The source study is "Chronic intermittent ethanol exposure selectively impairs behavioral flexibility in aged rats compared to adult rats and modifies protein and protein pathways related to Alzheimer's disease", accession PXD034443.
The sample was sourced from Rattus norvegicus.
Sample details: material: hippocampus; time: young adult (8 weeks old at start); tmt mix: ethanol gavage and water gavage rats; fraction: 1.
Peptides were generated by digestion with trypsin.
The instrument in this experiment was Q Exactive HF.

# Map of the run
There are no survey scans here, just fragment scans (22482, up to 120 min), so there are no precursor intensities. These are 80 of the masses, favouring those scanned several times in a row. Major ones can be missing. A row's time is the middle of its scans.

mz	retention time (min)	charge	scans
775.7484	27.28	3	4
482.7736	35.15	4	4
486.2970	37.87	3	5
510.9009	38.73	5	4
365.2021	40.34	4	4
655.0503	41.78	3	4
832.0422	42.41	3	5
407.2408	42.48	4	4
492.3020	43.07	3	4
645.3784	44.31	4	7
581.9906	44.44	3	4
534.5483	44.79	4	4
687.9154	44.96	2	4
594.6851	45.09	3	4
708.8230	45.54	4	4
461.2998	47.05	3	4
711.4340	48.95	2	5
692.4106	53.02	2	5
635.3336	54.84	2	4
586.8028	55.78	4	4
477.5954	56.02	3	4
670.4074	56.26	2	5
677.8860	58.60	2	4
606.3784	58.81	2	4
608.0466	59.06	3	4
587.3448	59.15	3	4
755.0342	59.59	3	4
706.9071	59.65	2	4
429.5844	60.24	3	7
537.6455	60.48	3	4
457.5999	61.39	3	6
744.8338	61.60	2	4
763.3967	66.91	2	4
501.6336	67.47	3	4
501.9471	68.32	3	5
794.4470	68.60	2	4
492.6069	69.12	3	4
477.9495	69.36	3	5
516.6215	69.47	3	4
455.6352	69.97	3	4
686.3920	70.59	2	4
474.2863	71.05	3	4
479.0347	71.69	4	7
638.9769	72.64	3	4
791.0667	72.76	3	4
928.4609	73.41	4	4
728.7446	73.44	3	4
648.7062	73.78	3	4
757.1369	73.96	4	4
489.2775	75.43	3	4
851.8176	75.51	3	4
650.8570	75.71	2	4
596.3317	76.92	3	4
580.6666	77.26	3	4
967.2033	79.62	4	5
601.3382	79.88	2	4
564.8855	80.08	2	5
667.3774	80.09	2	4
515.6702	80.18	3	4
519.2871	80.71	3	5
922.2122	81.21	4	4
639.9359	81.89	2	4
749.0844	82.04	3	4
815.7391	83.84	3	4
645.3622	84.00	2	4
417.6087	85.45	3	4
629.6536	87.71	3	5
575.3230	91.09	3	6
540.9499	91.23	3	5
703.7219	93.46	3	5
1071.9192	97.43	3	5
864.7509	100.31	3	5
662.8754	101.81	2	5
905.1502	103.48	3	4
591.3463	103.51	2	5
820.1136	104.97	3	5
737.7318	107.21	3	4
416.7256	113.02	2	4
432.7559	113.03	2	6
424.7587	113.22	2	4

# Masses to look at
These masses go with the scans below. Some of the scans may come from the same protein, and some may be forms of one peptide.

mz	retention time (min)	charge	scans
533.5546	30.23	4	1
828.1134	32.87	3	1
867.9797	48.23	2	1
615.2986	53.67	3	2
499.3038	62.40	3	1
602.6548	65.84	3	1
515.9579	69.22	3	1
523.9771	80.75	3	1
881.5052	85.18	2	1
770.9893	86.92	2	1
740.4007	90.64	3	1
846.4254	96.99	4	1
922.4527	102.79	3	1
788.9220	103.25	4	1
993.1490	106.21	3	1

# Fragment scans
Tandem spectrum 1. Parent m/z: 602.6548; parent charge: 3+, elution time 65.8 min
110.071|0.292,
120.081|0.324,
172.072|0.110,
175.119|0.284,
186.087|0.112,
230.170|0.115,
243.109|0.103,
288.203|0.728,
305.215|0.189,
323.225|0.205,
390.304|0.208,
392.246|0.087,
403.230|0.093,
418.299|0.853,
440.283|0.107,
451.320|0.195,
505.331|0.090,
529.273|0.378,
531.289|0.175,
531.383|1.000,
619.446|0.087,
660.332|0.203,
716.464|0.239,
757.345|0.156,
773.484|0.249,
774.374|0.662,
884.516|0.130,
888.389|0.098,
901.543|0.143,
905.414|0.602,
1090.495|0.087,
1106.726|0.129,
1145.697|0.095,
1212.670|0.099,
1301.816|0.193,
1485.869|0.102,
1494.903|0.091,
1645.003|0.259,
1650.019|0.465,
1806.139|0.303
Proposed sequence: [TMTpro]-ILANGQMNEQDIR
Match probability: 99%
Identified fragments: 172.072 (internal NG) | 175.119 (y1) | 186.087 (internal AN) | 243.109 (internal ANG) | 288.203 (y2) | 305.215 (intact tag) | 390.304 (a1) | 403.230 (y3) | 418.299 (b1) | 531.289 (y4) | 531.383 (b2) | 660.332 (y5) | 716.464 (b4) | 757.345 (y6-NH3) | 773.484 (b5) | 774.374 (y6) | 884.516 (b6-NH3) | 888.389 (y7-NH3) | 901.543 (b6) | 905.414 (y7) | 1090.495 (y9)

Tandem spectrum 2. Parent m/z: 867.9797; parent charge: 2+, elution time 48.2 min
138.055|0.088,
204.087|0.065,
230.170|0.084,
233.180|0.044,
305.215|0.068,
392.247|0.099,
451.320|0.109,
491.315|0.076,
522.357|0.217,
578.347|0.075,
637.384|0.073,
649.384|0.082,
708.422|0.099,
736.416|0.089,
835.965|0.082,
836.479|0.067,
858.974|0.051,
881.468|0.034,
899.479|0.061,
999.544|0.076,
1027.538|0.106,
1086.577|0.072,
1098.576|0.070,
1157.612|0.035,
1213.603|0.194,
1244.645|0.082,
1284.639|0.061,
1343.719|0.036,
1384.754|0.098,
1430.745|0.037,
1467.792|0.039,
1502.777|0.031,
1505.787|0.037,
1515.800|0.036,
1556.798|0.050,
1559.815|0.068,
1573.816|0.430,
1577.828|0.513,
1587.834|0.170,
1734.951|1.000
Proposed sequence: [TMTpro]-SVSASYQADAK[TMTpro]
Match probability: 99%
Identified fragments: 305.215 (intact tag) | 392.247 (b1) | 451.320 (y1) | 491.315 (b2) | 522.357 (y2) | 578.347 (b3) | 637.384 (y3) | 649.384 (b4) | 708.422 (y4) | 736.416 (b5) | 836.479 (y5) | 858.974 (p-H2O(2+)) | 881.468 (b6-H2O) | 899.479 (b6) | 999.544 (y6) | 1027.538 (b7) | 1086.577 (y7) | 1098.576 (b8) | 1157.612 (y8) | 1213.603 (b9) | 1244.645 (y9) | 1284.639 (b10) | 1343.719 (y10) | 1734.951 (p)

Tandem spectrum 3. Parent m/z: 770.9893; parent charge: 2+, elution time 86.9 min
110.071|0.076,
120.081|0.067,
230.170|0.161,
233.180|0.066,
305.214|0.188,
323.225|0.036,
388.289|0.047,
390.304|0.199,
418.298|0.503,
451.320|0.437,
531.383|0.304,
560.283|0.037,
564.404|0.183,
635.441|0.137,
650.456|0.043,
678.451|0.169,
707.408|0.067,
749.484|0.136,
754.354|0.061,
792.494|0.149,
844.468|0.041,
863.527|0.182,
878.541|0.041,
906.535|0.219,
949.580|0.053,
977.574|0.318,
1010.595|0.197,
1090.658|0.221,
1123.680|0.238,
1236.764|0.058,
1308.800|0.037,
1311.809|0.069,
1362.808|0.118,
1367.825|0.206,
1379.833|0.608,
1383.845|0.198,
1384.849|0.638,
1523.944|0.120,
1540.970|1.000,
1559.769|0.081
Proposed sequence: [TMTpro]-ILFNNAIK[TMTpro]
Match probability: 99%
Identified fragments: 120.081 (immonium F) | 305.214 (intact tag) | 390.304 (a1) | 418.298 (b1) | 451.320 (y1) | 531.383 (b2) | 564.404 (y2) | 635.441 (y3) | 650.456 (a3) | 678.451 (b3) | 749.484 (y4) | 792.494 (b4) | 863.527 (y5) | 878.541 (a5) | 906.535 (b5) | 949.580 (a6) | 977.574 (b6) | 1010.595 (y6) | 1090.658 (b7) | 1123.680 (y7) | 1540.970 (p)

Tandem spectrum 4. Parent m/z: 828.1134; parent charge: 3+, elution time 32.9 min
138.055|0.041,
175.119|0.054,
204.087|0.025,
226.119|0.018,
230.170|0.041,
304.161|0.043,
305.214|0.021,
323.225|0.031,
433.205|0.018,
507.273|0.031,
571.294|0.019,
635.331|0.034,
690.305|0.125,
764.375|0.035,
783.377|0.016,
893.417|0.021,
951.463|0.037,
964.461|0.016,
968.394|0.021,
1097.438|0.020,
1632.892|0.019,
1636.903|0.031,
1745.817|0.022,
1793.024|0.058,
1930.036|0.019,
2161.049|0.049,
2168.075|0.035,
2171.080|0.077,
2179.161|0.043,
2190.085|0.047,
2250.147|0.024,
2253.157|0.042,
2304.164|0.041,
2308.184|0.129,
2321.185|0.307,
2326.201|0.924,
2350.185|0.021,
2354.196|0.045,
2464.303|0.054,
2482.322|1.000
Proposed sequence: [TMTpro]-K[TMTpro]SK[TMTpro]EEYDQEEER
Match probability: 90%
Identified fragments: 175.119 (y1) | 304.161 (y2) | 305.214 (intact tag) | 433.205 (y3) | 690.305 (y5) | 968.394 (y7) | 1097.438 (y8) | 1745.817 (y11) | 1793.024 (b7) | 2179.161 (b10) | 2482.322 (p)

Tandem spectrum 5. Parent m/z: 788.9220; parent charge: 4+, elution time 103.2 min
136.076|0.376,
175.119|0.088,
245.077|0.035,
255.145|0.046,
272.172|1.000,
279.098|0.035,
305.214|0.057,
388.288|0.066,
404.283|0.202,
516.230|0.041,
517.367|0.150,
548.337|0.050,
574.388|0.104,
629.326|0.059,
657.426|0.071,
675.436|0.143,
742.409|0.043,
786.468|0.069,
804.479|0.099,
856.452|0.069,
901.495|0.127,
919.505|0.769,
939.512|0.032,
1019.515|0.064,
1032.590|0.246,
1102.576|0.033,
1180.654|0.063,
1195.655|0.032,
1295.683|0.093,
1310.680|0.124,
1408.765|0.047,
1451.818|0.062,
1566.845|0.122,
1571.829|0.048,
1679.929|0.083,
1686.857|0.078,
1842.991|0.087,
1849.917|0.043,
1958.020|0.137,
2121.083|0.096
Proposed sequence: [TMTpro]-VLGTEDLYDYIDK[TMTpro]YNIELDPR
Match probability: 99%
Identified fragments: 136.076 (immonium Y) | 175.119 (y1) | 245.077 (internal ED) | 255.145 (y2-NH3) | 272.172 (y2) | 279.098 (internal YD) | 305.214 (intact tag) | 404.283 (b1) | 517.367 (b2) | 548.337 (internal DK[TMTpro]) | 574.388 (b3) | 629.326 (y5) | 657.426 (b4-H2O) | 675.436 (b4) | 742.409 (y6) | 786.468 (b5-H2O) | 804.479 (b5) | 856.452 (y7) | 901.495 (b6-H2O) | 919.505 (b6) | 1019.515 (y8) | 1032.590 (b7) | 1195.655 (b8) | 1310.680 (b9) | 1451.818 (y9) | 1566.845 (y10) | 1679.929 (y11) | 1842.991 (y12) | 1958.020 (y13) | 2121.083 (y14)

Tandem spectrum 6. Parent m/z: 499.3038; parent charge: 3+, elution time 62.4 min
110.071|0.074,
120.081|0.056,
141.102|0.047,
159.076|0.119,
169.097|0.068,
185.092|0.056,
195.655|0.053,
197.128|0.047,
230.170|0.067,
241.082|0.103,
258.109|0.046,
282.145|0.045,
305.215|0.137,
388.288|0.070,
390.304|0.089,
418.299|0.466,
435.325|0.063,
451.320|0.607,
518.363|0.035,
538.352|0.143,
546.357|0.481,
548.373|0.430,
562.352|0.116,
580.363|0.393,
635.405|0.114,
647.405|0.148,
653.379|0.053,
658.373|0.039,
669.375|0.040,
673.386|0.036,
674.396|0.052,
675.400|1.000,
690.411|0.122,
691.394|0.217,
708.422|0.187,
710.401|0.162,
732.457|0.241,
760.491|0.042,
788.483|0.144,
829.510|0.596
Proposed sequence: [TMTpro]-IQELQEK[TMTpro]
Match probability: 95%
Identified fragments: 258.109 (internal QE) | 305.215 (intact tag) | 390.304 (a1) | 418.299 (b1) | 451.320 (y1) | 518.363 (a2) | 546.357 (b2) | 562.352 (y2-H2O) | 580.363 (y2) | 647.405 (a3) | 658.373 (b3-NH3) | 675.400 (b3) | 690.411 (y3-H2O) | 691.394 (y3-NH3) | 708.422 (y3) | 760.491 (a4) | 788.483 (b4)

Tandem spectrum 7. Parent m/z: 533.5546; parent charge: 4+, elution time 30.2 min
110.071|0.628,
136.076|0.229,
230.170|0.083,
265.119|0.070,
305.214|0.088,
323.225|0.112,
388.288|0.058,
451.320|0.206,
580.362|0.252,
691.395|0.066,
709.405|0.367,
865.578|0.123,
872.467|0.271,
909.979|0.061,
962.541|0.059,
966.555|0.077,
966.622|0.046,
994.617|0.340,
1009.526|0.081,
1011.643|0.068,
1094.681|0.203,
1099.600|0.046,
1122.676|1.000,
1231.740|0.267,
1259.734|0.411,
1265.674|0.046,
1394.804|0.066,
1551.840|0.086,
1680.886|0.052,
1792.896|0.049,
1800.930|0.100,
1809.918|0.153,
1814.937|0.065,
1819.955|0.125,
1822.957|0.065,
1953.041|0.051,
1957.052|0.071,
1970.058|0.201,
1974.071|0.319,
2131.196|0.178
Proposed sequence: [TMTpro]-QK[TMTpro]EQHYEEK[TMTpro]
Match probability: 99%
Identified fragments: 110.071 (immonium H) | 136.076 (immonium Y) | 305.214 (intact tag) | 451.320 (y1) | 580.362 (y2) | 691.395 (y3-H2O) | 709.405 (y3) | 865.578 (b2) | 872.467 (y4) | 966.622 (a3) | 994.617 (b3) | 1009.526 (y5) | 1094.681 (a4) | 1122.676 (b4) | 1231.740 (a5) | 1259.734 (b5) | 1551.840 (b7) | 1680.886 (b8) | 2131.196 (p)

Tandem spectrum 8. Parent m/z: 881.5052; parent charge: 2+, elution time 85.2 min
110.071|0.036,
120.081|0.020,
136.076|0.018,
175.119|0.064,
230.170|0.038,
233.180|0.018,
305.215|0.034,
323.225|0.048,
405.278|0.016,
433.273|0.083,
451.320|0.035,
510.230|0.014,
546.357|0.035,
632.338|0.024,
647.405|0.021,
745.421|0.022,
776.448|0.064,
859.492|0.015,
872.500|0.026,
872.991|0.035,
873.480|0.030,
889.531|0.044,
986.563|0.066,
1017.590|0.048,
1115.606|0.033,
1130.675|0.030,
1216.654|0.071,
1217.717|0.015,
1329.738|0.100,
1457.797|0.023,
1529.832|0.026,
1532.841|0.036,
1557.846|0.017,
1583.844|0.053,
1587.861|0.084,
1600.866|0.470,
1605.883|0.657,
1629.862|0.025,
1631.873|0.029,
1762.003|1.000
Proposed sequence: [TMTpro]-QLTELQLSLQER
Match probability: 99%
Identified fragments: 175.119 (y1) | 305.215 (intact tag) | 405.278 (a1) | 433.273 (b1) | 546.357 (b2) | 632.338 (y5) | 647.405 (b3) | 745.421 (y6) | 776.448 (b4) | 872.500 (p-H2O(2+)) | 872.991 (p-NH3(2+)) | 873.480 (y7) | 889.531 (b5) | 986.563 (y8) | 1017.590 (b6) | 1115.606 (y9) | 1130.675 (b7) | 1216.654 (y10) | 1217.717 (b8) | 1329.738 (y11) | 1762.003 (p)

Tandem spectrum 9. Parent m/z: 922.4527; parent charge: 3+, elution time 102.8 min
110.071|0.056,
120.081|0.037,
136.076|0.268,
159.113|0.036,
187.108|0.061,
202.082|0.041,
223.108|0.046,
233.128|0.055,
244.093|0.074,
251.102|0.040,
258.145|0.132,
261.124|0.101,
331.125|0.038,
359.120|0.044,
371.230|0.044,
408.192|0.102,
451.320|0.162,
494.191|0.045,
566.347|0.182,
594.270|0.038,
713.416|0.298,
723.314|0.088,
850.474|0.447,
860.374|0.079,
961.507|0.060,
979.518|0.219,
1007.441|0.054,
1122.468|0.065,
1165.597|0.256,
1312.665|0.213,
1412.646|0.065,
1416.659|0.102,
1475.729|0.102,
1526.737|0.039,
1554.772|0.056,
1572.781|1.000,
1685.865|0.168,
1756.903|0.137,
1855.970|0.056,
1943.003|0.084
Proposed sequence: YSNEDTLSVALPYFWEHFDK[TMTpro]
Match probability: 99%
Identified fragments: 110.071 (immonium H) | 120.081 (immonium F) | 136.076 (immonium Y) | 159.113 (internal SV-CO) | 187.108 (internal SV) | 202.082 (internal SN) | 223.108 (a2) | 233.128 (internal PY-CO) | 244.093 (internal NE) | 251.102 (b2) | 258.145 (internal SVA) | 261.124 (internal PY) | 331.125 (internal SNE) | 359.120 (internal NED) | 371.230 (internal LSVA) | 408.192 (internal PYF) | 451.320 (y1) | 494.191 (b4) | 566.347 (y2) | 594.270 (internal PYFW) | 713.416 (y3) | 723.314 (internal PYFWE) | 850.474 (y4) | 860.374 (internal PYFWEH) | 961.507 (y5-H2O) | 979.518 (y5) | 1165.597 (y6) | 1312.665 (y7) | 1475.729 (y8) | 1554.772 (y9-H2O) | 1572.781 (y9) | 1685.865 (y10) | 1756.903 (y11) | 1855.970 (y12) | 1943.003 (y13)

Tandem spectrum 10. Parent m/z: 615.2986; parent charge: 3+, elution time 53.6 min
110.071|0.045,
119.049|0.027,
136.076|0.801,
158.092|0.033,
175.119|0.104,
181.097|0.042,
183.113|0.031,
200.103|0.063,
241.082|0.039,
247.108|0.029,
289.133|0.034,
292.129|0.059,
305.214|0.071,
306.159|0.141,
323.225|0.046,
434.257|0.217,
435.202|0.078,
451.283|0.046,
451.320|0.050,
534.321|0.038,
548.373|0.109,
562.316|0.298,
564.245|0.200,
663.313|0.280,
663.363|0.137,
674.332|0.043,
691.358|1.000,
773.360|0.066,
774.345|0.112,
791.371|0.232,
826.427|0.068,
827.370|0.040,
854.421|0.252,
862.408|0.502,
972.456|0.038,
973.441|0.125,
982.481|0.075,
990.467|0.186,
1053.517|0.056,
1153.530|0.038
Proposed sequence: [TMTpro]-EQEYQAQVEEMR
Match probability: 99%
Identified fragments: 136.076 (immonium Y) | 158.092 (y1-NH3) | 175.119 (y1) | 200.103 (internal QA) | 289.133 (y2-NH3) | 292.129 (internal YQ) | 305.214 (intact tag) | 306.159 (y2) | 434.257 (b1) | 435.202 (y3) | 534.321 (a2) | 562.316 (b2) | 564.245 (y4) | 663.313 (y5) | 663.363 (a3) | 674.332 (b3-NH3) | 691.358 (b3) | 773.360 (y6-H2O) | 774.345 (y6-NH3) | 791.371 (y6) | 826.427 (a4) | 854.421 (b4) | 862.408 (y7) | 972.456 (y8-H2O) | 973.441 (y8-NH3) | 982.481 (b5) | 990.467 (y8) | 1053.517 (b6) | 1153.530 (y9)

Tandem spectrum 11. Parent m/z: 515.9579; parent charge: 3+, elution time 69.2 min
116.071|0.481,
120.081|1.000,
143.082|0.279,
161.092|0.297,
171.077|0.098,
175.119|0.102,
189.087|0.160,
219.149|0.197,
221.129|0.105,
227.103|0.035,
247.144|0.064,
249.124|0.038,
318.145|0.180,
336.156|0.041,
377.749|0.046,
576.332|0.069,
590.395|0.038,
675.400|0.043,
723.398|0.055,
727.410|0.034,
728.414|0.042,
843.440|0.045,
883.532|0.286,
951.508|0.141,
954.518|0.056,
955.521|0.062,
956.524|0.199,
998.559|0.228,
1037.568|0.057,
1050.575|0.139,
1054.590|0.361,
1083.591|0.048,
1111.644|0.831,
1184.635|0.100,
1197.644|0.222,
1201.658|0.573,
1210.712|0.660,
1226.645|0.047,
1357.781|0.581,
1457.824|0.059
Proposed sequence: STFVLDEFK[TMTpro]R
Match probability: 99%
Identified fragments: 120.081 (immonium F) | 161.092 (a2) | 171.077 (b2-H2O) | 175.119 (y1) | 189.087 (b2) | 219.149 (internal FV-CO) | 221.129 (internal TF-CO) | 247.144 (internal FV) | 249.124 (internal TF) | 318.145 (b3-H2O) | 336.156 (b3) | 377.749 (y3(2+)) | 590.395 (y2-NH3) | 883.532 (y4) | 998.559 (y5) | 1111.644 (y6) | 1210.712 (y7) | 1357.781 (y8)

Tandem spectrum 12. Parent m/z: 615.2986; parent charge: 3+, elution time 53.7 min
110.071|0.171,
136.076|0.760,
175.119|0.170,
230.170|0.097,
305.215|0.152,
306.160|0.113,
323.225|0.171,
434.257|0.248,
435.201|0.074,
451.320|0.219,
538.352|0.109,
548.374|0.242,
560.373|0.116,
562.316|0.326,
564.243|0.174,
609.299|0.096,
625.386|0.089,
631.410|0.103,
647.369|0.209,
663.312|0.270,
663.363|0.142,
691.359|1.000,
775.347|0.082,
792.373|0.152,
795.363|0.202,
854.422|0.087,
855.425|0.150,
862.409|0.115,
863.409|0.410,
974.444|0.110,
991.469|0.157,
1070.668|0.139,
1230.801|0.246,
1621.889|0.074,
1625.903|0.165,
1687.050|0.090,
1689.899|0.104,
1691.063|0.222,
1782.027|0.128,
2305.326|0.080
The same precursor as scan 10 and at about the same time. The peaks in common include that scan's b3, b4, y1, y2, y3, y4, y5 and y7.
Proposed sequence: [TMTpro]-EQEYQAQVEEMR
Match probability: 99%
Identified fragments: 136.076 (immonium Y) | 175.119 (y1) | 305.215 (intact tag) | 306.160 (y2) | 434.257 (b1) | 435.201 (y3) | 562.316 (b2) | 564.243 (y4) | 609.299 (p-H2O(3+)) | 663.312 (y5) | 663.363 (a3) | 691.359 (b3) | 854.422 (b4) | 862.409 (y7)

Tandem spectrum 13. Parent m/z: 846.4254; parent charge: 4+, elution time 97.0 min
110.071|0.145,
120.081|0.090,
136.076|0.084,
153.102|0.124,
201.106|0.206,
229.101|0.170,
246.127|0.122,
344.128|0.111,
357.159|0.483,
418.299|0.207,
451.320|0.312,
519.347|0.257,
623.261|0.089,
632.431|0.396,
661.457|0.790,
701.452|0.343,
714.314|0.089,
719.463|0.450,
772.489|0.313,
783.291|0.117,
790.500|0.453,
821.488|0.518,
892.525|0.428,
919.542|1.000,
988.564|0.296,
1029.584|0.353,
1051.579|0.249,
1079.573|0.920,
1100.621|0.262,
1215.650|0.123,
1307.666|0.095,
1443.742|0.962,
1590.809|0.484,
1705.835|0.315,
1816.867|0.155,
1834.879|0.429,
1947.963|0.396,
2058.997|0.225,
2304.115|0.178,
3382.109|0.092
Proposed sequence: [TMTpro]-LTISAEC[Carbamidomethyl]PMQLEDFPMDAHAC[Carbamidomethyl]PLK[TMTpro]
Match probability: 99%
Identified fragments: 110.071 (immonium H) | 120.081 (immonium F) | 201.106 (internal PM-CO) | 229.101 (internal PM) | 344.128 (internal PMD) | 357.159 (internal PMQ) | 418.299 (b1) | 451.320 (y1) | 519.347 (b2) | 623.261 (internal PMDAHA) | 632.431 (b3) | 661.457 (y3) | 701.452 (b4-H2O) | 714.314 (internal PMQLED) | 719.463 (b4) | 772.489 (b5-H2O) | 790.500 (b5) | 821.488 (y4) | 892.525 (y5) | 919.542 (b6) | 1029.584 (y6) | 1051.579 (a7) | 1079.573 (b7) | 1100.621 (y7) | 1215.650 (y8) | 1307.666 (b9) | 1443.742 (y10) | 1590.809 (y11) | 1705.835 (y12) | 1816.867 (y13-H2O) | 1834.879 (y13) | 1947.963 (y14) | 2058.997 (y15-NH3) | 2304.115 (y17)

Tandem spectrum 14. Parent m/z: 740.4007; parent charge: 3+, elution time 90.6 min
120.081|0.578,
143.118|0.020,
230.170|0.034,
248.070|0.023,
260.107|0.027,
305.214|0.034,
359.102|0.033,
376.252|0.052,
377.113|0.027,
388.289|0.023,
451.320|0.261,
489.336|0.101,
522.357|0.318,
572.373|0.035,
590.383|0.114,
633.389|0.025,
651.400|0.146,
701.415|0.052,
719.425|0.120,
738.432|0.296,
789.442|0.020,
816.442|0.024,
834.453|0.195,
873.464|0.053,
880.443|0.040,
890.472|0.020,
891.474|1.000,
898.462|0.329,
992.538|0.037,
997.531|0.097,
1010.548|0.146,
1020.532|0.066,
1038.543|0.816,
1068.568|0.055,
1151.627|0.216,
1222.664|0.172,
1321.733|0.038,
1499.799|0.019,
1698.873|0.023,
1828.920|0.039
Proposed sequence: [TMTpro]-ALTEDGFLAVC[Carbamidomethyl]SEAK[TMTpro]
Match probability: 99%
Identified fragments: 120.081 (immonium F) | 248.070 (internal C[Carbamidomethyl]S) | 260.107 (internal VC[Carbamidomethyl]) | 305.214 (intact tag) | 359.102 (internal C[Carbamidomethyl]SE-H2O) | 376.252 (b1) | 377.113 (internal C[Carbamidomethyl]SE) | 451.320 (y1) | 489.336 (b2) | 522.357 (y2) | 572.373 (b3-H2O) | 590.383 (b3) | 633.389 (y3-H2O) | 651.400 (y3) | 701.415 (b4-H2O) | 719.425 (b4) | 738.432 (y4) | 816.442 (b5-H2O) | 834.453 (b5) | 873.464 (b6-H2O) | 891.474 (b6) | 898.462 (y5) | 997.531 (y6) | 1010.548 (a7) | 1020.532 (b7-H2O) | 1038.543 (b7) | 1068.568 (y7) | 1151.627 (b8) | 1222.664 (b9) | 1321.733 (b10)

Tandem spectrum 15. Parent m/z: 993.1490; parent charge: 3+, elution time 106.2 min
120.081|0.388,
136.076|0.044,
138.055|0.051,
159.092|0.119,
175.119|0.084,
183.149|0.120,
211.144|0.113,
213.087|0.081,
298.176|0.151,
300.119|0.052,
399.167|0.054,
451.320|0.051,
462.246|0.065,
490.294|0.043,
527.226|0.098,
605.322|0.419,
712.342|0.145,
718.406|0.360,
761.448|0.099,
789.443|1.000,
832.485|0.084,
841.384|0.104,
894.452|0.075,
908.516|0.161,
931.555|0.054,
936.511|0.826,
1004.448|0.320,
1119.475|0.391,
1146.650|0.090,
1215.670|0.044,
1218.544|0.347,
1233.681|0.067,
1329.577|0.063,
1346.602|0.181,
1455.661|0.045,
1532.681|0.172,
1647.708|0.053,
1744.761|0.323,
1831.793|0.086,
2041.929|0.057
Proposed sequence: [TMTpro]-GQDLAFPLSPDWQVDYESYTWR
Match probability: 99%
Identified fragments: 120.081 (immonium F) | 136.076 (immonium Y) | 159.092 (immonium W) | 175.119 (y1) | 183.149 (internal PL-CO) | 211.144 (internal PL) | 213.087 (internal PD) | 298.176 (internal PLS) | 300.119 (internal SPD) | 399.167 (internal PDW) | 462.246 (y3) | 490.294 (b2) | 527.226 (internal PDWQ) | 605.322 (b3) | 712.342 (y5) | 718.406 (b4) | 761.448 (a5) | 789.443 (b5) | 841.384 (y6) | 908.516 (a6) | 936.511 (b6) | 1004.448 (y7) | 1119.475 (y8) | 1146.650 (b8) | 1215.670 (b9-H2O) | 1218.544 (y9) | 1233.681 (b9) | 1329.577 (y10-NH3) | 1346.602 (y10) | 1532.681 (y11) | 1647.708 (y12) | 1744.761 (y13) | 1831.793 (y14) | 2041.929 (y16)

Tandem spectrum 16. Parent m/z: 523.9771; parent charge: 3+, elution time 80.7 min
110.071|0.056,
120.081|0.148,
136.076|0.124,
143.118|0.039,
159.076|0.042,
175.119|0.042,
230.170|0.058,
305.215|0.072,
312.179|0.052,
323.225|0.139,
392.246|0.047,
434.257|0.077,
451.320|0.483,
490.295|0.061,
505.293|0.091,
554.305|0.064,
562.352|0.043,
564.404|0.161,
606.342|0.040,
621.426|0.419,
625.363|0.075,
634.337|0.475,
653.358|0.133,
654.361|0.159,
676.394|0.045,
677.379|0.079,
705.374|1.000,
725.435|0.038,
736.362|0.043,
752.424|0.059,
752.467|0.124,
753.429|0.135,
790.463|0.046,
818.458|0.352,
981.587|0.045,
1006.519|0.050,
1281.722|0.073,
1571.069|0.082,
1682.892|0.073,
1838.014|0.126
Proposed sequence: [TMTpro]-EAEAIMGLK[TMTpro]
Match probability: 99%
Identified fragments: 305.215 (intact tag) | 434.257 (b1) | 451.320 (y1) | 505.293 (b2) | 564.404 (y2) | 606.342 (a3) | 621.426 (y3) | 634.337 (b3) | 677.379 (a4) | 705.374 (b4) | 752.467 (y4) | 790.463 (a5) | 818.458 (b5) | 1006.519 (b7)

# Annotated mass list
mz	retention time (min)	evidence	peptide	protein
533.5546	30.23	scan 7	[TMTpro]-QK[TMTpro]EQHYEEK[TMTpro]	Cit
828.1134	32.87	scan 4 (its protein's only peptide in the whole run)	[TMTpro]-K[TMTpro]SK[TMTpro]EEYDQEEER	Cfap36 (rests on one peptide)
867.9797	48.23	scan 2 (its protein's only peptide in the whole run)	[TMTpro]-SVSASYQADAK[TMTpro]	Lbr (rests on one peptide)
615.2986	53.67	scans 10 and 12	[TMTpro]-EQEYQAQVEEMR	Cit
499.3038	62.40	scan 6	[TMTpro]-IQELQEK[TMTpro]	Cit
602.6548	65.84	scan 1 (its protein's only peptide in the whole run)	[TMTpro]-ILANGQMNEQDIR	Map2k5 (rests on one peptide)
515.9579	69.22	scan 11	STFVLDEFK[TMTpro]R	Eef1g
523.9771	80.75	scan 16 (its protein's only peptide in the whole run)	[TMTpro]-EAEAIMGLK[TMTpro]	Evi5 (rests on one peptide)
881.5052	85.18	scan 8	[TMTpro]-QLTELQLSLQER	Cit
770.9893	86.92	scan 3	[TMTpro]-ILFNNAIK[TMTpro]	Asns
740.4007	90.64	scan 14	[TMTpro]-ALTEDGFLAVC[Carbamidomethyl]SEAK[TMTpro]	Asns
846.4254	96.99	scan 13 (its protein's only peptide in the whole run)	[TMTpro]-LTISAEC[Carbamidomethyl]PMQLEDFPMDAHAC[Carbamidomethyl]PLK[TMTpro]	Gabra5 (rests on one peptide)
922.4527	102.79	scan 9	YSNEDTLSVALPYFWEHFDK[TMTpro]	Eef1g
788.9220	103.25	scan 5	[TMTpro]-VLGTEDLYDYIDK[TMTpro]YNIELDPR	Csnk2a1
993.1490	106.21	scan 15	[TMTpro]-GQDLAFPLSPDWQVDYESYTWR	Eef1g

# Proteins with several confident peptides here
- Scans 3 and 14: 2 peptides of Asparagine synthetase [glutamine-hydrolyzing] (Asns, P49088). These scans cover residues 148-162 and 237-244 of its 561 residues.
- Scans 6, 7, 8, 10 and 12: 4 peptides of Citron rho-interacting kinase (Cit, E9PSL7). These scans cover residues 553-564, 637-643, 757-765 and 916-927 of its 2055 residues.
- Scans 9, 11 and 15: 3 peptides of Elongation factor 1-gamma (Eef1g, Q68FR6). These scans cover residues 286-295, 297-316 and 379-400 of its 437 residues.